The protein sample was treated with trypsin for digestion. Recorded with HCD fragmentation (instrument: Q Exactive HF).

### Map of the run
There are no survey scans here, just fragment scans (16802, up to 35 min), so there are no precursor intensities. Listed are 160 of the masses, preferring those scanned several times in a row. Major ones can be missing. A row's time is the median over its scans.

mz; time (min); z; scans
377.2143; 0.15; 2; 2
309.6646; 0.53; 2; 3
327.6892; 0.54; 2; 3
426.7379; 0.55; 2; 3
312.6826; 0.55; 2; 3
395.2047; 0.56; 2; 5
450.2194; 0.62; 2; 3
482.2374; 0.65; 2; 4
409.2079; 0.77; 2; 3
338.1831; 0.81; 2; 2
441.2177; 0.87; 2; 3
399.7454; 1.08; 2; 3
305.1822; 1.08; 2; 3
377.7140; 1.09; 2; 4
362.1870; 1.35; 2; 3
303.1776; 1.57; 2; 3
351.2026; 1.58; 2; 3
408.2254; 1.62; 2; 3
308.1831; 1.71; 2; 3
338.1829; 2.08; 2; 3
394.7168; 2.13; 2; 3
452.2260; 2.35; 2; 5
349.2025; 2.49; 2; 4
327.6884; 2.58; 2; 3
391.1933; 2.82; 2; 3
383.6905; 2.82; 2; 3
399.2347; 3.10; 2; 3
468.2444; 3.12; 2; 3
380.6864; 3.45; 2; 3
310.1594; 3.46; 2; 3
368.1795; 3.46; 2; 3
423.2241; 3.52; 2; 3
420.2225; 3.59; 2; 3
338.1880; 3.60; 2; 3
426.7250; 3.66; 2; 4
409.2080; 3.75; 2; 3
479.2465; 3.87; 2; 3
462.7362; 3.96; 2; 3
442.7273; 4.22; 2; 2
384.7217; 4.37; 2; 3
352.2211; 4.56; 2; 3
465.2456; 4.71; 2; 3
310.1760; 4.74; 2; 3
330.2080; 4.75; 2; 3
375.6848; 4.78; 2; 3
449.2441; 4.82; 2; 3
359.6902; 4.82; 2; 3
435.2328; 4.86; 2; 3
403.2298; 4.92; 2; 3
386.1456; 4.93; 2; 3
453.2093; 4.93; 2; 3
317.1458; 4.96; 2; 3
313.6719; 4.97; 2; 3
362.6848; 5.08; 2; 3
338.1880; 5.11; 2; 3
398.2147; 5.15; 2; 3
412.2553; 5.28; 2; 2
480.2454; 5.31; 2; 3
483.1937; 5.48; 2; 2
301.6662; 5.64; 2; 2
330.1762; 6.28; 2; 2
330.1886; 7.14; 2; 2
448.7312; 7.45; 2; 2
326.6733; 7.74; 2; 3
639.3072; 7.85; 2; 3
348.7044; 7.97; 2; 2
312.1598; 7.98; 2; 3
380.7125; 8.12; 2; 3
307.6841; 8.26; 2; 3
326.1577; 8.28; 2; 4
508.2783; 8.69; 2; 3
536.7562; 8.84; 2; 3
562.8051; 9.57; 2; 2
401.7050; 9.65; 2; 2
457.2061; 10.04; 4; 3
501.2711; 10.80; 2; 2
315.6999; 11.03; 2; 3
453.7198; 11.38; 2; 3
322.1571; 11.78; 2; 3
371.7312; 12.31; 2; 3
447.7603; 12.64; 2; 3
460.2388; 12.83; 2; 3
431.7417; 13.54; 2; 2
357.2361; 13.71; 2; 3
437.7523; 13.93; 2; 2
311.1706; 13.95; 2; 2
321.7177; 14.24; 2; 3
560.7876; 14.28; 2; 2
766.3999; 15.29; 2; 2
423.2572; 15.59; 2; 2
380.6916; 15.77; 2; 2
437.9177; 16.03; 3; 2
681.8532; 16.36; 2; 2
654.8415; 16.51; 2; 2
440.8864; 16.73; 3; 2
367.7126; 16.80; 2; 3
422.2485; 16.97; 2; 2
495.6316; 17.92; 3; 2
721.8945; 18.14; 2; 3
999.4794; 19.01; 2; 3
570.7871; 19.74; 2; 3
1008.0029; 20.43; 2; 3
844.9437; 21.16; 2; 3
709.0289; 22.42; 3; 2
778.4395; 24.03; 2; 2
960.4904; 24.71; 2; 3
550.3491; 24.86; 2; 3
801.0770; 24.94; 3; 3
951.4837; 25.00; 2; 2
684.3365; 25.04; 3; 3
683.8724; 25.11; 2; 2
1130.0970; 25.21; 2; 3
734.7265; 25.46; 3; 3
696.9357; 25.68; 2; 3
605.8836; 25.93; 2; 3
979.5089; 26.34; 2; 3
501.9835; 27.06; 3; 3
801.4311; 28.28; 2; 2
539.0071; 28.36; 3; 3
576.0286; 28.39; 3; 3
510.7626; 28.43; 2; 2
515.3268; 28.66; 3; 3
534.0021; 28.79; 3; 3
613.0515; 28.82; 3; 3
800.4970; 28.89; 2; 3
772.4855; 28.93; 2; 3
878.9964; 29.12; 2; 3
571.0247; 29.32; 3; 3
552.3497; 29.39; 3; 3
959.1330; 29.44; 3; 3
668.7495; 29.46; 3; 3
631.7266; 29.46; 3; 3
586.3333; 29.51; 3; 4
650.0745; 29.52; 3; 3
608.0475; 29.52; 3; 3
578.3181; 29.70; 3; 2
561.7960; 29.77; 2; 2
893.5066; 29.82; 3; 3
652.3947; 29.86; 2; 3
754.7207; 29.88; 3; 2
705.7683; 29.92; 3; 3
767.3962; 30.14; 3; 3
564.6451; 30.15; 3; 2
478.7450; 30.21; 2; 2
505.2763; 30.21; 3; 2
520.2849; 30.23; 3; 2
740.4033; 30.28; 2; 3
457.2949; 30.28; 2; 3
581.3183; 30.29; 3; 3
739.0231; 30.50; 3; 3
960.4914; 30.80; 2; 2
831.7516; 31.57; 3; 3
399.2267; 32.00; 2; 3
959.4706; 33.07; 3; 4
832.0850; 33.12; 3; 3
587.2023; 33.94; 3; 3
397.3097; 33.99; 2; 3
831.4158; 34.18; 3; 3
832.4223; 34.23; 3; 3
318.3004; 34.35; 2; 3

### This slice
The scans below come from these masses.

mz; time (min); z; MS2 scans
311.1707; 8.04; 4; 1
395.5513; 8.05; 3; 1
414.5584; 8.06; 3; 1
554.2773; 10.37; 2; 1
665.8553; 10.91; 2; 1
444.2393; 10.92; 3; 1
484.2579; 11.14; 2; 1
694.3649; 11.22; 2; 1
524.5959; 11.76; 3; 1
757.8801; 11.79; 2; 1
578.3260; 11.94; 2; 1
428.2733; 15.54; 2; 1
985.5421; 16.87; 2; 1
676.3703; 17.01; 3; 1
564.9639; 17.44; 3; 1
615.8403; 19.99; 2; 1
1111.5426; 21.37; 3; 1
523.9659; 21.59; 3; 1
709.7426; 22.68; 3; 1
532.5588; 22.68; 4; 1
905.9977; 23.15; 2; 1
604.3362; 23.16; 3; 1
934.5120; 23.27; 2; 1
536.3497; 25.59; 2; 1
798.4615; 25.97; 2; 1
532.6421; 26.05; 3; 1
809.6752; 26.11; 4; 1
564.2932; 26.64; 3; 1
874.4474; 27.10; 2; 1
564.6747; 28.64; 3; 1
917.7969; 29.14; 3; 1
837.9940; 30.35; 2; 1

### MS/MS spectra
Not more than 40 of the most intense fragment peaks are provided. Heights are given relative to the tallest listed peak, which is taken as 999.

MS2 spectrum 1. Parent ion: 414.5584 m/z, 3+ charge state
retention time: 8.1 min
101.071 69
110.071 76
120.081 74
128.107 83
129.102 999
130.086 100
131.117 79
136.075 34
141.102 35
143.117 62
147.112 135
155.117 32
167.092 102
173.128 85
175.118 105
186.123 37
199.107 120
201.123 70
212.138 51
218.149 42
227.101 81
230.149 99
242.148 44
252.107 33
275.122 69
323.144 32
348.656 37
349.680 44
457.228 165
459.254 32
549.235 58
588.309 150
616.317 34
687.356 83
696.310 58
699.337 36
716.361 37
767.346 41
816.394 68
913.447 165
Sequences that fit:
1. VTKPEAGH(+57.02)FAK (likely, 70%)
2. anything else (unlikely, 30%)
Interpreted peaks: 147.112 = y1 +K, 218.149 = y2 +A, 616.317 = y5 +GH(+57.02)F, 687.356 = y6 +A, 816.394 = y7 +E, 913.447 = y8 +P, 457.228 = y8(2+), 201.123 = b2 +VT, 129.102 = y1-H2O, 130.086 = y1-NH3, 173.128 = a2, 323.144 = int. AGH(+57.02), 549.235 = int. PEAGH(+57.02), 696.310 = int. PEAGH(+57.02)F, 110.071 = Imm-H, 120.081 = Imm-F

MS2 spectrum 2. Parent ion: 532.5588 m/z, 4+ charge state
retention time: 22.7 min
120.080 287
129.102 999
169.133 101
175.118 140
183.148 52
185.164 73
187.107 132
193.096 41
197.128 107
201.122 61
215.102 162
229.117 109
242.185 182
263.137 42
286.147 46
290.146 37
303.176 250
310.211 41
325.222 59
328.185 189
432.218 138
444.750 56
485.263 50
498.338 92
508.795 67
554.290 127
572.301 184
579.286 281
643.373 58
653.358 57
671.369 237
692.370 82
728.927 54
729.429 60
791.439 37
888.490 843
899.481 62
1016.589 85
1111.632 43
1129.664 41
Sequences that fit:
1. KVADASVLDVLKPVIFEQR (confident, 99%)
Interpreted peaks: 175.118 = y1 +R, 303.176 = y2 +Q, 432.218 = y3 +E, 579.286 = y4 +F, 290.146 = y4(2+), 692.370 = y5 +I, 791.439 = y6 +V, 888.490 = y7 +P, 444.750 = y7(2+), 1016.589 = y8 +K, 508.795 = y8(2+), 1129.664 = y9 +L, 728.927 = y12(2+) +LDV, 572.301 = b6, 671.369 = b7 +V, 899.481 = b9 +LD, 1111.632 = b11 +VL, 286.147 = y2-NH3, 554.290 = b6-H2O, 653.358 = b7-H2O, 643.373 = a7, 169.133 = int. PV-CO, 187.107 = int. SV, 197.128 = int. PV, 201.122 = int. LD-CO, 215.102 = int. DV, 229.117 = int. LD, 242.185 = int. LK, 310.211 = int. PVI, 325.222 = int. KPV, 328.185 = int. VLD, 120.080 = Imm-F, 729.429 = y12(2+) M+1

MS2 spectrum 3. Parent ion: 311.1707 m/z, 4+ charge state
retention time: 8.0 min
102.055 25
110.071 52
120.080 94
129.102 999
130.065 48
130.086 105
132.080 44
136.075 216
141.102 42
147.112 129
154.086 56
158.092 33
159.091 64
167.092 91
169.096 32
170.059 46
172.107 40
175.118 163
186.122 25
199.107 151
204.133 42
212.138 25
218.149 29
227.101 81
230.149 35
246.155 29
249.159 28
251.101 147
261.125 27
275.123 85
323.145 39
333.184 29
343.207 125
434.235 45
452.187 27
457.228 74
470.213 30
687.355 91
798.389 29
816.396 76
Sequences that fit:
1. VTKPEAGH(+57.02)FAK (likely, 70%)
2. anything else (unlikely, 30%)
Interpreted peaks: 147.112 = y1 +K, 218.149 = y2 +A, 687.355 = y6, 816.396 = y7 +E, 457.228 = y8(2+) +P, 129.102 = y1-H2O, 130.086 = y1-NH3, 798.389 = y7-H2O, 333.184 = b7-H2O(2+), 102.055 = Imm-E, 110.071 = Imm-H, 120.080 = Imm-F

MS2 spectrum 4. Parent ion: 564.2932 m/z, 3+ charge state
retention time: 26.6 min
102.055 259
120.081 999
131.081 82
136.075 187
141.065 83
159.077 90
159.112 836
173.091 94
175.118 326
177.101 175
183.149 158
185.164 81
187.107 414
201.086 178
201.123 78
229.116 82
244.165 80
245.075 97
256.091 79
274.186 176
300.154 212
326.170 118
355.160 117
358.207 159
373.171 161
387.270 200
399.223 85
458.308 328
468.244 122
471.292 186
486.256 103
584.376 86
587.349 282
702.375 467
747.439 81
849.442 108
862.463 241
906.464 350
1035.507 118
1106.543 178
Sequences that fit:
1. SVADLVAEGFDEAIVR (confident, 99%)
Interpreted peaks: 175.118 = y1 +R, 274.186 = y2 +V, 387.270 = y3 +I, 458.308 = y4 +A, 587.349 = y5 +E, 702.375 = y6 +D, 849.442 = y7 +F, 906.464 = y8 +G, 1035.507 = y9 +E, 1106.543 = y10 +A, 187.107 = b2 +SV, 373.171 = b4 +AD, 486.256 = b5 +L, 355.160 = b4-H2O, 468.244 = b5-H2O, 159.112 = a2, 173.091 = int. AE-CO, 201.086 = int. AE, 201.123 = int. DL-CO, 229.116 = int. DL, 245.075 = int. DE, 300.154 = int. ADL, 399.223 = int. VADL, 102.055 = Imm-E, 120.081 = Imm-F

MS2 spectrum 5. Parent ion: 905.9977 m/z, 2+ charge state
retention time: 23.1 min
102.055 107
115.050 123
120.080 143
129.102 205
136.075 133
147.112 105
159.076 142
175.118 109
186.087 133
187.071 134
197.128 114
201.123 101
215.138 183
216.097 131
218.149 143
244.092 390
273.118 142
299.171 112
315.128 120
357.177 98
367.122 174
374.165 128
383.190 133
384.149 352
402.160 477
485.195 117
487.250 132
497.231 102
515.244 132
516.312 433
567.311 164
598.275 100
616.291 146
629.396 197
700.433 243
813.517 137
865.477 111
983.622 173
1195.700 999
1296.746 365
Sequences that fit:
1. SAGGEITPDGLLAIGQIAK (confident, 99%)
Interpreted peaks: 147.112 = y1 +K, 218.149 = y2 +A, 516.312 = y5 +GQI, 629.396 = y6 +I, 700.433 = y7 +A, 813.517 = y8 +L, 983.622 = y10 +GL, 1195.700 = y12 +PD, 1296.746 = y13 +T, 159.076 = b2 +SA, 216.097 = b3 +G, 273.118 = b4 +G, 402.160 = b5 +E, 515.244 = b6 +I, 616.291 = b7 +T, 129.102 = y1-H2O, 201.123 = y2-NH3, 384.149 = b5-H2O, 497.231 = b6-H2O, 598.275 = b7-H2O, 374.165 = a5, 487.250 = a6, 115.050 = int. GG, 186.087 = int. GQ, 187.071 = int. GE, 197.128 = int. IT-H2O, 215.138 = int. IT, 244.092 = int. GGE, 299.171 = int. IGQ, 315.128 = int. AGGE, 357.177 = int. GGEI, 383.190 = int. PDGL, 567.311 = int. PDGLLA, 102.055 = Imm-E

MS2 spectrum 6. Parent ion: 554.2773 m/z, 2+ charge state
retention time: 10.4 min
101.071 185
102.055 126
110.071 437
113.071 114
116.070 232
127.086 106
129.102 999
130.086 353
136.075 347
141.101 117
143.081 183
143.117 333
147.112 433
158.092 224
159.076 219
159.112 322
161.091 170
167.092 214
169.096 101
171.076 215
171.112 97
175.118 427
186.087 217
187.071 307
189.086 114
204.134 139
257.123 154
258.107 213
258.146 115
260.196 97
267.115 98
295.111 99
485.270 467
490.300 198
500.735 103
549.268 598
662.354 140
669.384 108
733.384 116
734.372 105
Sequences that fit:
1. STNAALPGTM(+15.99)K isolated at M+1 (likely, 75%)
2. STNAALP(+15.99)GTMK isolated at M+1 (unlikely, 20%)
Interpreted peaks for the leading candidate: 147.112 = y1 +K, 549.268 = y5, 662.354 = y6 +L, 733.384 = y7 +A, 189.086 = b2 +ST, 129.102 = y1-H2O, 130.086 = y1-NH3, 485.270 = y5-CH4SO, 171.076 = b2-H2O, 161.091 = a2, 257.123 = int. NAA

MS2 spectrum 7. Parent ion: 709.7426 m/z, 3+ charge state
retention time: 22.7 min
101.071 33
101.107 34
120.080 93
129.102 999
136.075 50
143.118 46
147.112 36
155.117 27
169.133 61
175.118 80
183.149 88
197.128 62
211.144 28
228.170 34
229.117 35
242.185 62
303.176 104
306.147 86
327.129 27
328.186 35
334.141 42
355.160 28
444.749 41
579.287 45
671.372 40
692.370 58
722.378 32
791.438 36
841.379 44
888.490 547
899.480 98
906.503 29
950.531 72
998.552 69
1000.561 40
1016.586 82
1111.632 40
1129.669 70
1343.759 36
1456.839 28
The same neutral mass as scan 2, at another charge and at about the same time. Recurring here: that scan's y2, y4, y5, y6, y7, y7(2+), y8 and y9.
Sequences that fit:
1. KVADASVLDVLKPVIFEQR (confident, 99%)
Interpreted peaks: 175.118 = y1 +R, 303.176 = y2 +Q, 579.287 = y4 +FE, 692.370 = y5 +I, 791.438 = y6 +V, 888.490 = y7 +P, 444.749 = y7(2+), 1016.586 = y8 +K, 1129.669 = y9 +L, 1343.759 = y11 +DV, 1456.839 = y12 +L, 950.531 = y17(2+), 228.170 = b2 +KV, 671.372 = b7, 899.480 = b9 +LD, 998.552 = b10 +V, 1111.632 = b11 +L, 906.503 = y16-NH3(2+), 211.144 = b2-NH3, 101.107 = a1, 169.133 = int. PV-CO, 197.128 = int. PV, 229.117 = int. LD, 242.185 = int. LK, 328.186 = int. VLD, 101.071 = Imm-Q, 120.080 = Imm-F

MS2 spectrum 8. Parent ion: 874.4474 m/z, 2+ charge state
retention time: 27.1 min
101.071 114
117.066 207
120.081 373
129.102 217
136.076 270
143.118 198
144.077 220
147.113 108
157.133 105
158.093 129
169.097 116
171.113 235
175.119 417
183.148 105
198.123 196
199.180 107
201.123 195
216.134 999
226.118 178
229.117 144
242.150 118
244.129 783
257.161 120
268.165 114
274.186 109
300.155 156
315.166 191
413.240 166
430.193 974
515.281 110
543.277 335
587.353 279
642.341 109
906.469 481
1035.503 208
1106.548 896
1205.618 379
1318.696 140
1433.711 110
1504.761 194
Against scan 4, the neutral mass is about 57.02 Da heavier. Shared peaks include scan 4's y1, y2, y5, y8, y9 and y10. Shifted by that mass: that scan's b2 to 244.129, b4 to 430.193, b5 to 543.277.
Sequences that fit:
1. (+57.02)-SVADLVAEGFDEAIVR (likely, 70%)
2. anything else (unlikely, 30%)
Interpreted peaks: 175.119 = y1 +R, 274.186 = y2 +V, 587.353 = y5 +EAI, 906.469 = y8 +GFD, 1035.503 = y9 +E, 1106.548 = y10 +A, 1205.618 = y11 +V, 1318.696 = y12 +L, 1433.711 = y13 +D, 1504.761 = y14 +A, 244.129 = b2 +(+57.02)-SV, 315.166 = b3 +A, 430.193 = b4 +D, 543.277 = b5 +L, 642.341 = b6 +V, 158.093 = y1-NH3, 257.161 = y2-NH3, 226.118 = b2-H2O, 117.066 = a1, 216.134 = a2, 515.281 = a5, 143.118 = int. VA-CO, 171.113 = int. VA, 201.123 = int. DL-CO, 229.117 = int. DL, 300.155 = int. ADL, 413.240 = int. LVAE, 120.081 = Imm-F

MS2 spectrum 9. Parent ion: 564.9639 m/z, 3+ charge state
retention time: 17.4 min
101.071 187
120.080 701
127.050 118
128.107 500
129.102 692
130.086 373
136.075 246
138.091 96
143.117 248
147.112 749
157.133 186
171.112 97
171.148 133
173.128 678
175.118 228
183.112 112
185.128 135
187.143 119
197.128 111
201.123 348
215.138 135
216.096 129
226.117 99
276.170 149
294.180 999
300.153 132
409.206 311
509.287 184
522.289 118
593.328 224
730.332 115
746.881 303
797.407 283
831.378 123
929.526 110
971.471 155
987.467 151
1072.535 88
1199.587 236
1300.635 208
Sequences that fit:
1. VTTIRDEDGLAIDFK (confident, 99%)
Interpreted peaks: 147.112 = y1 +K, 294.180 = y2 +F, 409.206 = y3 +D, 522.289 = y4 +I, 593.328 = y5 +A, 746.881 = y13(2+), 797.407 = y14(2+) +T, 201.123 = b2 +VT, 987.467 = b9, 129.102 = y1-H2O, 130.086 = y1-NH3, 276.170 = y2-H2O, 183.112 = b2-H2O, 173.128 = a2, 143.117 = int. GL-CO, 157.133 = int. LA-CO, 171.112 = int. GL, 185.128 = int. LA, 187.143 = int. TI-CO, 197.128 = int. TI-H2O, 215.138 = int. TI, 300.153 = int. AID, 120.080 = Imm-F

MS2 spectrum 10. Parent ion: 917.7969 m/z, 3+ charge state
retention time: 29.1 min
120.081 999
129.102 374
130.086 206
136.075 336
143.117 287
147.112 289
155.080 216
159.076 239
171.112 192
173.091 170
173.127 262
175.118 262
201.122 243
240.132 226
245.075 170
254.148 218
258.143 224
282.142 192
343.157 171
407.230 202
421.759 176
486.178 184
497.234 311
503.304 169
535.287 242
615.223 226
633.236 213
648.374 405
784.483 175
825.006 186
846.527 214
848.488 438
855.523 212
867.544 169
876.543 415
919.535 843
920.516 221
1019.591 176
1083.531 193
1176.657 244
Sequences that fit:
1. EASTDEPGINDLFSVGTVASILQM(+15.99)LK (probable, 90%)
Interpreted peaks: 147.112 = y1 +K, 407.230 = y3 +M(+15.99)L, 535.287 = y4 +Q, 648.374 = y5 +L, 848.488 = y7 +SI, 919.535 = y8 +A, 1176.657 = y11 +GTV, 633.236 = b6, 129.102 = y1-H2O, 130.086 = y1-NH3, 855.523 = y8-CH4SO, 486.178 = b5-H2O, 615.223 = b6-H2O, 173.091 = a2, 143.117 = int. GI-CO, 155.080 = int. PG, 159.076 = int. AS, 171.112 = int. GI, 173.127 = int. TV-CO, 201.122 = int. TV, 240.132 = int. VGT-H2O, 245.075 = int. DE, 258.143 = int. VGT, 343.157 = int. IND, 497.234 = int. PGIND, 120.081 = Imm-F

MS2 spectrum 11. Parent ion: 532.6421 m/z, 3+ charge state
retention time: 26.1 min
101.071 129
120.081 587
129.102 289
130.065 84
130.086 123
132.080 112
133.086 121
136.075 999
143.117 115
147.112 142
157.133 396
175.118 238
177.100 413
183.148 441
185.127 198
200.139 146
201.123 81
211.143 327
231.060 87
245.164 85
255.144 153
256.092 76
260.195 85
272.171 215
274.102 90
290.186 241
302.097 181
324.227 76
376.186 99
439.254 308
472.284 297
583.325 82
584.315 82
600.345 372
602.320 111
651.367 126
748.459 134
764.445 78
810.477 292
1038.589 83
Sequences that fit:
1. ALYPLLDPLQSLPR (confident, 99%)
Interpreted peaks: 175.118 = y1 +R, 272.171 = y2 +P, 472.284 = y4 +SL, 600.345 = y5 +Q, 810.477 = y7 +PL, 1038.589 = y9 +LD, 185.127 = b2 +AL, 255.144 = y2-NH3, 157.133 = a2, 183.148 = int. PL-CO, 201.123 = int. SL, 211.143 = int. PL, 324.227 = int. PLL, 439.254 = int. PLLD, 101.071 = Imm-Q, 136.075 = Imm-Y

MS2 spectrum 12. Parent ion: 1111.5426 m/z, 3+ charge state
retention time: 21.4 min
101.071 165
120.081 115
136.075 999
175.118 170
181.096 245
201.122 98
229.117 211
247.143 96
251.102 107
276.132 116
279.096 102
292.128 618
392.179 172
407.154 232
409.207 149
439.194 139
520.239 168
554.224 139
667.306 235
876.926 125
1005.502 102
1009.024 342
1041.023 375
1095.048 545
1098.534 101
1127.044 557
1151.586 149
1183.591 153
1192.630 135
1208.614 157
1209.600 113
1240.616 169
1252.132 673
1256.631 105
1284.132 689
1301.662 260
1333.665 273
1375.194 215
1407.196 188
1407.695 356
Sequences that fit:
1. LDYQFVSNIGDAGTVGARPDNTM(+15.99)LSLGVSYR (probable, 90%)
Interpreted peaks: 175.118 = y1 +R, 1256.631 = y11, 876.926 = y16(2+), 1005.502 = y19(2+) +GTV, 1041.023 = y20(2+) +A, 1098.534 = y21(2+) +D, 1127.044 = y22(2+) +G, 1183.591 = y23(2+) +I, 1240.616 = y24(2+) +N, 1284.132 = y25(2+) +S, 1333.665 = y26(2+) +V, 1407.196 = y27(2+) +F, 229.117 = b2 +LD, 392.179 = b3 +Y, 520.239 = b4 +Q, 667.306 = b5 +F, 1192.630 = y11-CH4SO, 1009.024 = y20-CH4SO(2+), 1095.048 = y22-CH4SO(2+), 1151.586 = y23-CH4SO(2+), 1208.614 = y24-CH4SO(2+), 1252.132 = y25-CH4SO(2+), 1301.662 = y26-CH4SO(2+), 1375.194 = y27-CH4SO(2+), 201.122 = a2, 247.143 = int. FV, 251.102 = int. SY, 276.132 = int. QF, 279.096 = int. DY, 292.128 = int. YQ, 407.154 = int. DYQ, 439.194 = int. YQF, 554.224 = int. DYQF, 101.071 = Imm-Q, 120.081 = Imm-F, 136.075 = Imm-Y, 1407.695 = y27(2+) M+1

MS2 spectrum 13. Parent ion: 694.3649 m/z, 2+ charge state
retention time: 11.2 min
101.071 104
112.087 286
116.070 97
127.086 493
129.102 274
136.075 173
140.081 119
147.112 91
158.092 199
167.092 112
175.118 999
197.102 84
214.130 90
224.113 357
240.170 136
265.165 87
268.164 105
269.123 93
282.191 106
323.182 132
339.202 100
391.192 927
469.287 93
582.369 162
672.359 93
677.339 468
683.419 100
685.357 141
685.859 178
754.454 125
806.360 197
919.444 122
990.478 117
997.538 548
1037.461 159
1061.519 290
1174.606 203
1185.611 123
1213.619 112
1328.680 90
Sequences that fit:
1. (+57.02)-RLAAITAQDSER (probable, 85%)
2. anything else (unlikely, 15%)
Interpreted peaks: 175.118 = y1 +R, 391.192 = y3 +SE, 806.360 = y7, 919.444 = y8 +I, 990.478 = y9 +A, 1061.519 = y10 +A, 1174.606 = y11 +L, 214.130 = b1 +(+57.02)-R, 469.287 = b4 +LAA, 582.369 = b5 +I, 683.419 = b6 +T, 754.454 = b7 +A, 997.538 = b9 +QD, 1213.619 = b11 +SE, 158.092 = y1-NH3, 1185.611 = a11, 685.357 = parent-H2O(2+), 101.071 = Imm-Q, 112.087 = Imm-R-NH3, 685.859 = parent-H2O(2+) M+1

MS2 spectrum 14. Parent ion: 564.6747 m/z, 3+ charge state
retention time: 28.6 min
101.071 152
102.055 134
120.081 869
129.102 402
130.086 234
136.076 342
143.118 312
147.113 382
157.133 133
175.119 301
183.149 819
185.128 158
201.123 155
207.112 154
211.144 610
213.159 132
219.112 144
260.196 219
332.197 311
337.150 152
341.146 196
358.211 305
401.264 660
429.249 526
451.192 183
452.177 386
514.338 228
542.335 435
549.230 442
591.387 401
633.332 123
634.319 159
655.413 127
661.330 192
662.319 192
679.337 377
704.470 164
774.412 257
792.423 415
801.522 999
Sequences that fit:
1. QPQDPLLVPLFALIK (confident, 99%)
Interpreted peaks: 147.113 = y1 +K, 260.196 = y2 +I, 591.387 = y5 +FAL, 704.470 = y6 +L, 801.522 = y7 +P, 401.264 = y7(2+), 679.337 = b6, 792.423 = b7 +L, 129.102 = y1-H2O, 130.086 = y1-NH3, 337.150 = b3-NH3, 451.192 = b4-H2O, 452.177 = b4-NH3, 549.230 = b5-NH3, 661.330 = b6-H2O, 662.319 = b6-NH3, 774.412 = b7-H2O, 101.071 = a1, 157.133 = int. AL-CO, 183.149 = int. PL-CO, 185.128 = int. AL, 211.144 = int. PL, 213.159 = int. LV, 219.112 = int. FA, 332.197 = int. LFA, 341.146 = int. PQD, 358.211 = int. PLF, 429.249 = int. PLFA, 542.335 = int. PLFAL, 655.413 = int. PLFALI, 120.081 = Imm-F

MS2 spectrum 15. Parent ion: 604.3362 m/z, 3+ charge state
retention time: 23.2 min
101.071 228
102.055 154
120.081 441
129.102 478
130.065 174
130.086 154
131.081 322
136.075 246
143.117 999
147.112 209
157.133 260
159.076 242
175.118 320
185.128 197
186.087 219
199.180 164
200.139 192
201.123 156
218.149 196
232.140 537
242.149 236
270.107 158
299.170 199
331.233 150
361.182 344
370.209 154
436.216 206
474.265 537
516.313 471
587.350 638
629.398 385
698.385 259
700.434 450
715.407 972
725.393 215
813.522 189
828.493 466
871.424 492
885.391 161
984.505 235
The same neutral mass as scan 5, in a different charge state and at about the same time. Shared peaks include scan 5's b2, y1, y2, y5, y6, y7 and y8.
Sequences that fit:
1. SAGGEITPDGLLAIGQIAK (confident, 99%)
Interpreted peaks: 147.112 = y1 +K, 218.149 = y2 +A, 331.233 = y3 +I, 516.313 = y5 +GQ, 629.398 = y6 +I, 700.434 = y7 +A, 813.522 = y8 +L, 159.076 = b2 +SA, 885.391 = b10, 129.102 = y1-H2O, 130.086 = y1-NH3, 200.139 = y2-H2O, 201.123 = y2-NH3, 131.081 = a2, 186.087 = int. AGG, 242.149 = int. AIG, 270.107 = int. PDG, 299.170 = int. IGQ, 370.209 = int. AIGQ, 101.071 = Imm-Q, 102.055 = Imm-E

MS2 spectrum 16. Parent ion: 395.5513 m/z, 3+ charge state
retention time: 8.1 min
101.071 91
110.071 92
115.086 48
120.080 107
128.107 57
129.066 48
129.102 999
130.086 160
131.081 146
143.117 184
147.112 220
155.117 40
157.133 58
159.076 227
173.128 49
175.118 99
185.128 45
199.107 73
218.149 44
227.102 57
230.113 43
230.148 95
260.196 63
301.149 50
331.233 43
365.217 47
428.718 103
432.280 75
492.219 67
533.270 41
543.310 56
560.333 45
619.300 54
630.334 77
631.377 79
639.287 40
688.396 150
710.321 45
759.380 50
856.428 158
Sequences that fit:
1. VTKPEAGHFAK (confident, 99%)
Interpreted peaks: 147.112 = y1 +K, 218.149 = y2 +A, 365.217 = y3 +F, 630.334 = y6 +AGH, 759.380 = y7 +E, 856.428 = y8 +P, 428.718 = y8(2+), 129.102 = y1-H2O, 130.086 = y1-NH3, 173.128 = a2, 492.219 = int. PEAGH, 639.287 = int. PEAGHF, 110.071 = Imm-H, 120.080 = Imm-F

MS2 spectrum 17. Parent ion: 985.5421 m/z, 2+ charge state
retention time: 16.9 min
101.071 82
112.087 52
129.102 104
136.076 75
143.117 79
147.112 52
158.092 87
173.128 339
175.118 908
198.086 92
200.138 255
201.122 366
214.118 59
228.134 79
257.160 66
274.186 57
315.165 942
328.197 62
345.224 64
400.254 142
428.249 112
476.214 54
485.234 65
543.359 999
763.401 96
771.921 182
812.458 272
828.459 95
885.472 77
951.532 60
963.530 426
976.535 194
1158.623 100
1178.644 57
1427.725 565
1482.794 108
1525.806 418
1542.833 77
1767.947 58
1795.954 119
Sequences that fit:
1. TVNIPSYQVRPGDVVAVR (probable, 90%)
Interpreted peaks: 175.118 = y1 +R, 274.186 = y2 +V, 345.224 = y3 +A, 543.359 = y5 +VV, 812.458 = y8 +PGD, 1542.833 = y14, 771.921 = y14(2+), 828.459 = y15(2+) +I, 201.122 = b2 +TV, 315.165 = b3 +N, 428.249 = b4 +I, 1158.623 = b10, 1427.725 = b13 +PGD, 1795.954 = b17, 158.092 = y1-NH3, 257.160 = y2-NH3, 328.197 = y3-NH3, 951.532 = y9-NH3, 1525.806 = y14-NH3, 763.401 = y14-NH3(2+), 173.128 = a2, 400.254 = a4, 976.535 = parent-H2O(2+), 200.138 = int. NI-CO, 214.118 = int. VN, 228.134 = int. NI, 476.214 = int. PSYQ, 101.071 = Imm-Q, 112.087 = Imm-R-NH3, 136.076 = Imm-Y

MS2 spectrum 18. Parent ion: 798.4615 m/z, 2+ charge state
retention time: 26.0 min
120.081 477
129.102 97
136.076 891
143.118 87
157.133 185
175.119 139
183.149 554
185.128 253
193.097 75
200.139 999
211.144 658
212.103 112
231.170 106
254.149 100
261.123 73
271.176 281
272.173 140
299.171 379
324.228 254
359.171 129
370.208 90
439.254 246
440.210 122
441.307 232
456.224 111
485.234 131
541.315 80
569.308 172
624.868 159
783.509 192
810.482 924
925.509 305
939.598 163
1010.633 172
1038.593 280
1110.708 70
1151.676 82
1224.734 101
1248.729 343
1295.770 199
The same neutral mass as scan 11, in a different charge state and at about the same time. The peaks in common include scan 11's b2, y1, y2, y7 and y9.
Sequences that fit:
1. ALYPLLDPLQSLPR (confident, 99%)
Interpreted peaks: 175.119 = y1 +R, 272.173 = y2 +P, 810.482 = y7, 925.509 = y8 +D, 1038.593 = y9 +L, 1151.676 = y10 +L, 1248.729 = y11 +P, 624.868 = y11(2+), 185.128 = b2 +AL, 157.133 = a2, 324.228 = int. PLL, 439.254 = int. PLLD, 136.076 = Imm-Y

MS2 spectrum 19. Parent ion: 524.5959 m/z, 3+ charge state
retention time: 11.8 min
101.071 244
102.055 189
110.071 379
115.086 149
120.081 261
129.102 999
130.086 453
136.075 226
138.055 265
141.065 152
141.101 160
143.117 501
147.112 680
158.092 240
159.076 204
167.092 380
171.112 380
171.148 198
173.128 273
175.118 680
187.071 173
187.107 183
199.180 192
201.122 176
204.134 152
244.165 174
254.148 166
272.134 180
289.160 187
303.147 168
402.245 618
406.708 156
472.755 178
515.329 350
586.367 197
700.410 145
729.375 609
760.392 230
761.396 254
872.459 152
Sequences that fit:
1. (+57.02)-ISSHDSSTNALINR (possible, 55%)
2. ISSH(+57.02)DSSTNALINR (unlikely, 15%)
3. anything else (unlikely, 30%)
Interpreted peaks for the leading candidate: 175.118 = y1 +R, 289.160 = y2 +N, 402.245 = y3 +I, 515.329 = y4 +L, 586.367 = y5 +A, 700.410 = y6 +N, 171.112 = b1 +(+57.02)-I, 158.092 = y1-NH3, 272.134 = y2-NH3, 143.117 = a1, 110.071 = Imm-H

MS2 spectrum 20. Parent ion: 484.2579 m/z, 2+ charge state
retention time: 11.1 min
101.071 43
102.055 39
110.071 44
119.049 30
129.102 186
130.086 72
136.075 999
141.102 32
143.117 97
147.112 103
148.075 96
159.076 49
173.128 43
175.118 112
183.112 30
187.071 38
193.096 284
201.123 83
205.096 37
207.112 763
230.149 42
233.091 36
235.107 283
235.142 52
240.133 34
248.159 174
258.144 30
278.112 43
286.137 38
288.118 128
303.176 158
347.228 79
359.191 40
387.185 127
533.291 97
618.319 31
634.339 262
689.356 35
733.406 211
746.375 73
Sequences that fit:
1. AYVTGEVTK (confident, 99%)
Interpreted peaks: 147.112 = y1 +K, 248.159 = y2 +T, 347.228 = y3 +V, 533.291 = y5 +GE, 634.339 = y6 +T, 733.406 = y7 +V, 235.107 = b2 +AY, 129.102 = y1-H2O, 130.086 = y1-NH3, 230.149 = y2-H2O, 258.144 = y5-H2O(2+), 207.112 = a2, 159.076 = int. TG, 173.128 = int. VT-CO, 183.112 = int. VT-H2O, 187.071 = int. GE, 201.123 = int. VT, 286.137 = int. GEV, 288.118 = int. TGE, 387.185 = int. VTGE, 102.055 = Imm-E, 136.075 = Imm-Y

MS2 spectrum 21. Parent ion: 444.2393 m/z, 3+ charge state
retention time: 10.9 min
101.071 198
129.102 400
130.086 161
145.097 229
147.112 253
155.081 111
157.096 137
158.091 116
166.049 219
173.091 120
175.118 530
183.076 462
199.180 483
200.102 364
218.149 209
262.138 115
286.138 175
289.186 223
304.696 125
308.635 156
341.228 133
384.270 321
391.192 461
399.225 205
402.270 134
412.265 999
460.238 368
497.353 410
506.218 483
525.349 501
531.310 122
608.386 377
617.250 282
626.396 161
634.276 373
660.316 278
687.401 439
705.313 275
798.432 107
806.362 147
Compared with scan 13, this peptide measures about 57.02 Da lighter. Recurring here: scan 13's y1, y3 and y7. Moved by the same mass: scan 13's b4 to 412.265, b5 to 525.349, b6 to 626.396.
Sequences that fit:
1. RLAAITAQDSER (confident, 99%)
Interpreted peaks: 175.118 = y1 +R, 391.192 = y3 +SE, 506.218 = y4 +D, 634.276 = y5 +Q, 705.313 = y6 +A, 806.362 = y7 +T, 341.228 = b3 +RLA, 412.265 = b4 +A, 525.349 = b5 +I, 626.396 = b6 +T, 158.091 = y1-NH3, 617.250 = y5-NH3, 308.635 = y5-H2O(2+), 608.386 = b6-H2O, 304.696 = b6-H2O(2+), 384.270 = a4, 497.353 = a5, 145.097 = int. TA-CO, 155.081 = int. TA-H2O, 173.091 = int. TA, 200.102 = int. AQ, 101.071 = Imm-Q

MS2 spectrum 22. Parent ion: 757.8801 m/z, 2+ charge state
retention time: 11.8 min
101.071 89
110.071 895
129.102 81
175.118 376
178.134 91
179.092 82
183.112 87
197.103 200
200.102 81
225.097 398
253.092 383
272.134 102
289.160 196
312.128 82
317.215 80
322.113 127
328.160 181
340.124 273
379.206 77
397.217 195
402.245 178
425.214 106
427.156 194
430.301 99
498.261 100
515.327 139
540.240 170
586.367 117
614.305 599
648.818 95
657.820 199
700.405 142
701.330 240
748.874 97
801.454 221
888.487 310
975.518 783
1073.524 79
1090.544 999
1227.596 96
Sequences that fit:
1. ISSHDSSTNALINR (confident, 99%)
Interpreted peaks: 175.118 = y1 +R, 289.160 = y2 +N, 402.245 = y3 +I, 515.327 = y4 +L, 586.367 = y5 +A, 700.405 = y6 +N, 801.454 = y7 +T, 888.487 = y8 +S, 975.518 = y9 +S, 1090.544 = y10 +D, 1227.596 = y11 +H, 614.305 = y11(2+), 657.820 = y12(2+) +S, 701.330 = y13(2+) +S, 425.214 = b4, 540.240 = b5 +D, 272.134 = y2-NH3, 1073.524 = y10-NH3, 648.818 = y12-H2O(2+), 183.112 = b2-H2O, 397.217 = a4, 748.874 = parent-H2O(2+), 197.103 = int. SH-CO, 225.097 = int. SH, 253.092 = int. HD, 312.128 = int. SSH, 322.113 = int. SHD-H2O, 340.124 = int. SHD, 427.156 = int. SSHD, 110.071 = Imm-H

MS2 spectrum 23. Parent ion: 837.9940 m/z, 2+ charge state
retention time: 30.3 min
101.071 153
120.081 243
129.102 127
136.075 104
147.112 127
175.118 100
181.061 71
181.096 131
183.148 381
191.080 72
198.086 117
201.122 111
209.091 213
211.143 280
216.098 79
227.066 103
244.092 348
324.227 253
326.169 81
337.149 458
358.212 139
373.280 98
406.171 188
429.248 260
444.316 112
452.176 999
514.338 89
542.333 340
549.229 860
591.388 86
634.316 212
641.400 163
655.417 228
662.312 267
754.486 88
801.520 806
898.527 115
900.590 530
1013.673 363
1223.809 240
Against scan 14, the neutral mass is about 17.03 Da lighter. Shared peaks include scan 14's y1, y5 and y7. Shifted by that mass: scan 14's b6 to 662.312.
Sequences that fit:
1. (-17.03)-QPQDPLLVPLFALIK (confident, 99%)
Interpreted peaks: 147.112 = y1 +K, 373.280 = y3 +LI, 444.316 = y4 +A, 591.388 = y5 +F, 801.520 = y7 +PL, 900.590 = y8 +V, 1013.673 = y9 +L, 1223.809 = y11 +PL, 209.091 = b2 +(-17.03)-QP, 337.149 = b3 +Q, 452.176 = b4 +D, 549.229 = b5 +P, 662.312 = b6 +L, 129.102 = y1-H2O, 191.080 = b2-H2O, 181.096 = a2, 634.316 = a6, 183.148 = int. PL-CO, 211.143 = int. PL, 216.098 = int. QD-CO, 244.092 = int. QD, 324.227 = int. PLL, 326.169 = int. DPL, 358.212 = int. PLF, 429.248 = int. PLFA, 542.333 = int. PLFAL, 655.417 = int. PLFALI, 101.071 = Imm-Q, 120.081 = Imm-F

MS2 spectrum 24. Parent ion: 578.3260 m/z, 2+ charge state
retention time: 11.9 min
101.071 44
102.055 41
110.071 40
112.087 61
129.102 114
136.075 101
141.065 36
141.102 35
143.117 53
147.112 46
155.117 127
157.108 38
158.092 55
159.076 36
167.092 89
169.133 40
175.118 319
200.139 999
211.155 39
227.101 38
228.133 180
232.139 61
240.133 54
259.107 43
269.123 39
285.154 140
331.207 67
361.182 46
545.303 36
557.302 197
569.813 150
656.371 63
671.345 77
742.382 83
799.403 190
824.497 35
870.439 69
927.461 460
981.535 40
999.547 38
Sequences that fit:
1. RVEITGPVER (probable, 90%)
Interpreted peaks: 175.118 = y1 +R, 557.302 = y5, 999.547 = y9, 656.371 = b6, 981.535 = b9 +PVE, 157.108 = y1-H2O, 158.092 = y1-NH3, 569.813 = parent-NH3(2+), 102.055 = Imm-E, 112.087 = Imm-R-NH3

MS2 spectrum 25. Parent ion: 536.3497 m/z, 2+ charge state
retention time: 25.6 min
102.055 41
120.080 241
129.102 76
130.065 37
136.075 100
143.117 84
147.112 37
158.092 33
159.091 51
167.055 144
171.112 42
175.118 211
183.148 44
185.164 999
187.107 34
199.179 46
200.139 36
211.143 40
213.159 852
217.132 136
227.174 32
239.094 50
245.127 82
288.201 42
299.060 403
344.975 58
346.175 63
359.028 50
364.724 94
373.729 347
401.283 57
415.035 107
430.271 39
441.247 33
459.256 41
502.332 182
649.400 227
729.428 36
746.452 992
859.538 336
Sequences that fit:
1. VILPFTLLR (confident, 99%)
Interpreted peaks: 175.118 = y1 +R, 288.201 = y2 +L, 401.283 = y3 +L, 502.332 = y4 +T, 649.400 = y5 +F, 746.452 = y6 +P, 373.729 = y6(2+), 859.538 = y7 +L, 430.271 = y7(2+), 213.159 = b2 +VI, 158.092 = y1-NH3, 729.428 = y6-NH3, 364.724 = y6-H2O(2+), 185.164 = a2, 183.148 = int. LP-CO, 199.179 = int. IL-CO, 211.143 = int. LP, 217.132 = int. PF-CO, 227.174 = int. IL, 245.127 = int. PF, 346.175 = int. PFT, 459.256 = int. LPFT, 120.080 = Imm-F

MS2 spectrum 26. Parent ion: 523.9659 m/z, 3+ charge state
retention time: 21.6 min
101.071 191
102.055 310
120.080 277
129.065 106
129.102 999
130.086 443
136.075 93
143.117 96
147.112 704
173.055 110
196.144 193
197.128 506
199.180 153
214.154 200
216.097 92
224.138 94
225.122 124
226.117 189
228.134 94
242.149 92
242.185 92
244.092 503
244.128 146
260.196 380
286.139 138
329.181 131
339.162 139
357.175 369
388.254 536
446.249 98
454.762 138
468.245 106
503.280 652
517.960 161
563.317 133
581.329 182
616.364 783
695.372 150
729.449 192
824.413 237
Sequences that fit:
1. QLDKLNELLDGALK (confident, 99%)
Interpreted peaks: 147.112 = y1 +K, 260.196 = y2 +L, 388.254 = y4 +GA, 503.280 = y5 +D, 616.364 = y6 +L, 729.449 = y7 +L, 242.149 = b2 +QL, 357.175 = b3 +D, 129.102 = y1-H2O, 130.086 = y1-NH3, 242.185 = y2-H2O, 224.138 = b2-H2O, 225.122 = b2-NH3, 339.162 = b3-H2O, 468.245 = b4-NH3, 581.329 = b5-NH3, 695.372 = b6-NH3, 824.413 = b7-NH3, 101.071 = a1, 214.154 = a2, 329.181 = a3, 517.960 = parent-H2O(3+), 129.065 = int. GA, 173.055 = int. DG, 216.097 = int. NE-CO, 228.134 = int. LN, 244.092 = int. NE, 244.128 = int. DK, 286.139 = int. LDG, 102.055 = Imm-E

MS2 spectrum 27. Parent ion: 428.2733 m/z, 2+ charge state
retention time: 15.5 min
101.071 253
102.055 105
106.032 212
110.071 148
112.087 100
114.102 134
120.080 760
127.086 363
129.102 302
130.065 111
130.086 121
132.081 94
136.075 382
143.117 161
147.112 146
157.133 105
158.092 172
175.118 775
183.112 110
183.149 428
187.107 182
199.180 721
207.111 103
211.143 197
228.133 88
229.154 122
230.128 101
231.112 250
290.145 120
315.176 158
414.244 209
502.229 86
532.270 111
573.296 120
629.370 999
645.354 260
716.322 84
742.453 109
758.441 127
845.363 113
Sequences that fit:
1. LIGAVNLR (probable, 90%)
Interpreted peaks: 175.118 = y1 +R, 629.370 = y6, 742.453 = y7 +I, 158.092 = y1-NH3, 199.180 = a2, 228.133 = int. GAV, 112.087 = Imm-R-NH3

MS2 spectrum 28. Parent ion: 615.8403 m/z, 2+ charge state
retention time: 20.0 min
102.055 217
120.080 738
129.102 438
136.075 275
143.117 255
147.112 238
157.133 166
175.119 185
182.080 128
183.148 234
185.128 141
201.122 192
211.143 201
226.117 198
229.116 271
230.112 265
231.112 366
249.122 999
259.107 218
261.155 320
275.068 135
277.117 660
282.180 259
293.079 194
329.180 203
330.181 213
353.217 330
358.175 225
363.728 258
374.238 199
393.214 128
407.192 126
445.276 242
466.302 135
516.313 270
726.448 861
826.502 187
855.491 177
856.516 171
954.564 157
Sequences that fit:
1. EFVEPLAAINK (confident, 99%)
Interpreted peaks: 147.112 = y1 +K, 261.155 = y2 +N, 374.238 = y3 +I, 445.276 = y4 +A, 516.313 = y5 +A, 726.448 = y7 +PL, 363.728 = y7(2+), 855.491 = y8 +E, 954.564 = y9 +V, 277.117 = b2 +EF, 129.102 = y1-H2O, 259.107 = b2-H2O, 358.175 = b3-H2O, 102.055 = a1, 249.122 = a2, 157.133 = int. LA-CO, 183.148 = int. PL-CO, 185.128 = int. LA, 201.122 = int. VE-CO, 211.143 = int. PL, 229.116 = int. VE, 282.180 = int. PLA, 353.217 = int. PLAA, 466.302 = int. PLAAI, 120.080 = Imm-F

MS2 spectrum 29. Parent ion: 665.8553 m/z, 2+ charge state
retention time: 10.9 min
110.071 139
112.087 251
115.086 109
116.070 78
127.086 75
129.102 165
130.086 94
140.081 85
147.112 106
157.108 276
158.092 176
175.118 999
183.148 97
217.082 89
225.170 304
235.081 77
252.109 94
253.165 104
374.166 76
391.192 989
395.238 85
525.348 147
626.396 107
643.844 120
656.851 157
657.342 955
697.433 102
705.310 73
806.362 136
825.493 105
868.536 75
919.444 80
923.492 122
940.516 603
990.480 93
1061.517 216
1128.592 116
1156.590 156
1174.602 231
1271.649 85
Same neutral mass as scan 21, in a different charge state and at about the same time. The peaks in common include that scan's b5, b6, y1, y3, y6 and y7.
Sequences that fit:
1. RLAAITAQDSER (confident, 99%)
Interpreted peaks: 175.118 = y1 +R, 391.192 = y3 +SE, 705.310 = y6 +AQD, 806.362 = y7 +T, 919.444 = y8 +I, 990.480 = y9 +A, 1061.517 = y10 +A, 1174.602 = y11 +L, 525.348 = b5, 626.396 = b6 +T, 697.433 = b7 +A, 825.493 = b8 +Q, 940.516 = b9 +D, 1156.590 = b11 +SE, 157.108 = y1-H2O, 158.092 = y1-NH3, 374.166 = y3-NH3, 253.165 = b2-NH3, 395.238 = b4-NH3, 923.492 = b9-NH3, 1128.592 = a11, 656.851 = parent-H2O(2+), 657.342 = parent-NH3(2+), 217.082 = int. SE, 112.087 = Imm-R-NH3

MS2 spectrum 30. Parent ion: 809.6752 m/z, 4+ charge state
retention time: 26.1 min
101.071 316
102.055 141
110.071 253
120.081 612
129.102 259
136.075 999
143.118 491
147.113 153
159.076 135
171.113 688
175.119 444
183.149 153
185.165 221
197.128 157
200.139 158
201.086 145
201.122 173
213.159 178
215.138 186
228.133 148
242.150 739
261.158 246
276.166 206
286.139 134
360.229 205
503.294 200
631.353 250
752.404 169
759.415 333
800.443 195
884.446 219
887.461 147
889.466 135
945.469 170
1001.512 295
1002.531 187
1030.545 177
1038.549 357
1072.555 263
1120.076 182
Sequences that fit:
1. VAALGSEAGGALYGLQVLEHNLANQQQNITR (probable, 90%)
Interpreted peaks: 175.119 = y1 +R, 276.166 = y2 +T, 503.294 = y4 +NI, 631.353 = y5 +Q, 759.415 = y6 +Q, 887.461 = y7 +Q, 1001.512 = y8 +N, 1072.555 = y9 +A, 889.466 = y15(2+), 1038.549 = y18(2+) +GLQ, 1120.076 = y19(2+) +Y, 171.113 = b2 +VA, 242.150 = b3 +A, 884.446 = b11, 143.118 = a2, 185.165 = int. VL-CO, 197.128 = int. IT-H2O, 200.139 = int. QV-CO, 201.086 = int. EA, 213.159 = int. VL, 215.138 = int. IT, 228.133 = int. QV, 101.071 = Imm-Q, 102.055 = Imm-E, 110.071 = Imm-H, 136.075 = Imm-Y

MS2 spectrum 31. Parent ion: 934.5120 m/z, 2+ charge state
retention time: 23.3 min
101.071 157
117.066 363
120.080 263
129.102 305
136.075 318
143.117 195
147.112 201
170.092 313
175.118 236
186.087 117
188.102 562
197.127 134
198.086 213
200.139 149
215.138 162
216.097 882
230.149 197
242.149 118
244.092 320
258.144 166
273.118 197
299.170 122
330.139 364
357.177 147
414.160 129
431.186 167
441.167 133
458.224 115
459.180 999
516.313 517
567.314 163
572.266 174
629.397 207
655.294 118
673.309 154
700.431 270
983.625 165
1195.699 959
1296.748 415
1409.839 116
Against scan 15, this peptide measures about 57.02 Da heavier. Shared peaks include scan 15's y1, y5, y6 and y7. Shifted by that mass: scan 15's b2 to 216.097.
Sequences that fit:
1. (+57.02)-SAGGEITPDGLLAIGQIAK (likely, 75%)
2. anything else (unlikely, 25%)
Interpreted peaks: 147.112 = y1 +K, 516.313 = y5, 629.397 = y6 +I, 700.431 = y7 +A, 983.625 = y10 +GLL, 1195.699 = y12 +PD, 1296.748 = y13 +T, 1409.839 = y14 +I, 216.097 = b2 +(+57.02)-SA, 273.118 = b3 +G, 330.139 = b4 +G, 459.180 = b5 +E, 572.266 = b6 +I, 673.309 = b7 +T, 129.102 = y1-H2O, 200.139 = y2-H2O, 198.086 = b2-H2O, 441.167 = b5-H2O, 655.294 = b7-H2O, 117.066 = a1, 188.102 = a2, 431.186 = a5, 186.087 = int. GQ, 197.127 = int. IT-H2O, 215.138 = int. IT, 242.149 = int. QI, 244.092 = int. GGE, 299.170 = int. IGQ, 357.177 = int. GGEI, 567.314 = int. PDGLLA, 101.071 = Imm-Q

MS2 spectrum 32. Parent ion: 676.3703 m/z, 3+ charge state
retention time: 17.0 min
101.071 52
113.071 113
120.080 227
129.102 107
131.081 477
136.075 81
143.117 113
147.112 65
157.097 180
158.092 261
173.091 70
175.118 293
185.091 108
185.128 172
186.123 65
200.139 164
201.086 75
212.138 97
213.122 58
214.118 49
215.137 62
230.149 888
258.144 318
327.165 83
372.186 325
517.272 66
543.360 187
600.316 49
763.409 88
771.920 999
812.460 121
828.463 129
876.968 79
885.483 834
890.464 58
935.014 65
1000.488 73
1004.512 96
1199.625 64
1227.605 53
Sequences that fit:
1. (+57.02)-TVNIPSYQVRPGDVVAVR (unlikely, 35%)
2. anything else (likely, 65%)
Interpreted peaks: 175.118 = y1 +R, 543.360 = y5, 812.460 = y8 +PGD, 771.920 = y14(2+), 828.463 = y15(2+) +I, 885.483 = y16(2+) +N, 935.014 = y17(2+) +V, 258.144 = b2 +(+57.02)-TV, 372.186 = b3 +N, 158.092 = y1-NH3, 763.409 = y14-NH3(2+), 876.968 = y16-NH3(2+), 131.081 = a1, 230.149 = a2, 157.097 = int. PS-CO, 185.091 = int. PS, 186.123 = int. VN-CO, 214.118 = int. VN, 101.071 = Imm-Q, 136.075 = Imm-Y

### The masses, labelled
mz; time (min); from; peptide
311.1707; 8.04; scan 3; VTKPEAGH(+57.02)FAK (uncertain)
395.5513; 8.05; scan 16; VTKPEAGHFAK
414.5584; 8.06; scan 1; VTKPEAGH(+57.02)FAK (uncertain)
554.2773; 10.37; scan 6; STNAALPGTM(+15.99)K isolated at M+1 (site uncertain)
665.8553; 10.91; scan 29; RLAAITAQDSER
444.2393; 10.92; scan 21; RLAAITAQDSER
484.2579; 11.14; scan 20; AYVTGEVTK
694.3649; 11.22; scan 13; (+57.02)-RLAAITAQDSER
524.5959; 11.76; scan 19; (+57.02)-ISSHDSSTNALINR (uncertain)
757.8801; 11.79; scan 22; ISSHDSSTNALINR
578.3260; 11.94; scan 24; RVEITGPVER
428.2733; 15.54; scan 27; LIGAVNLR
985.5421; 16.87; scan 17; TVNIPSYQVRPGDVVAVR
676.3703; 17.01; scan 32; (+57.02)-TVNIPSYQVRPGDVVAVR (only a guess)
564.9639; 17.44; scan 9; VTTIRDEDGLAIDFK
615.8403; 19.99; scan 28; EFVEPLAAINK
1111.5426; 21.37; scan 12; LDYQFVSNIGDAGTVGARPDNTM(+15.99)LSLGVSYR
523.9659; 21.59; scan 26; QLDKLNELLDGALK
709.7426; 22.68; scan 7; KVADASVLDVLKPVIFEQR
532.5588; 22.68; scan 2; KVADASVLDVLKPVIFEQR
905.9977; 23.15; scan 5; SAGGEITPDGLLAIGQIAK
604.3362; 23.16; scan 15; SAGGEITPDGLLAIGQIAK
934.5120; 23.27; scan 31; (+57.02)-SAGGEITPDGLLAIGQIAK (uncertain)
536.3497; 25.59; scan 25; VILPFTLLR
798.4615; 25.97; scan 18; ALYPLLDPLQSLPR
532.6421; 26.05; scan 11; ALYPLLDPLQSLPR
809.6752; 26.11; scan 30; VAALGSEAGGALYGLQVLEHNLANQQQNITR
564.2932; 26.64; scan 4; SVADLVAEGFDEAIVR
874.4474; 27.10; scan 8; (+57.02)-SVADLVAEGFDEAIVR (uncertain)
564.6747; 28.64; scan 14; QPQDPLLVPLFALIK
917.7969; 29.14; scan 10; EASTDEPGINDLFSVGTVASILQM(+15.99)LK
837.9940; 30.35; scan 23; (-17.03)-QPQDPLLVPLFALIK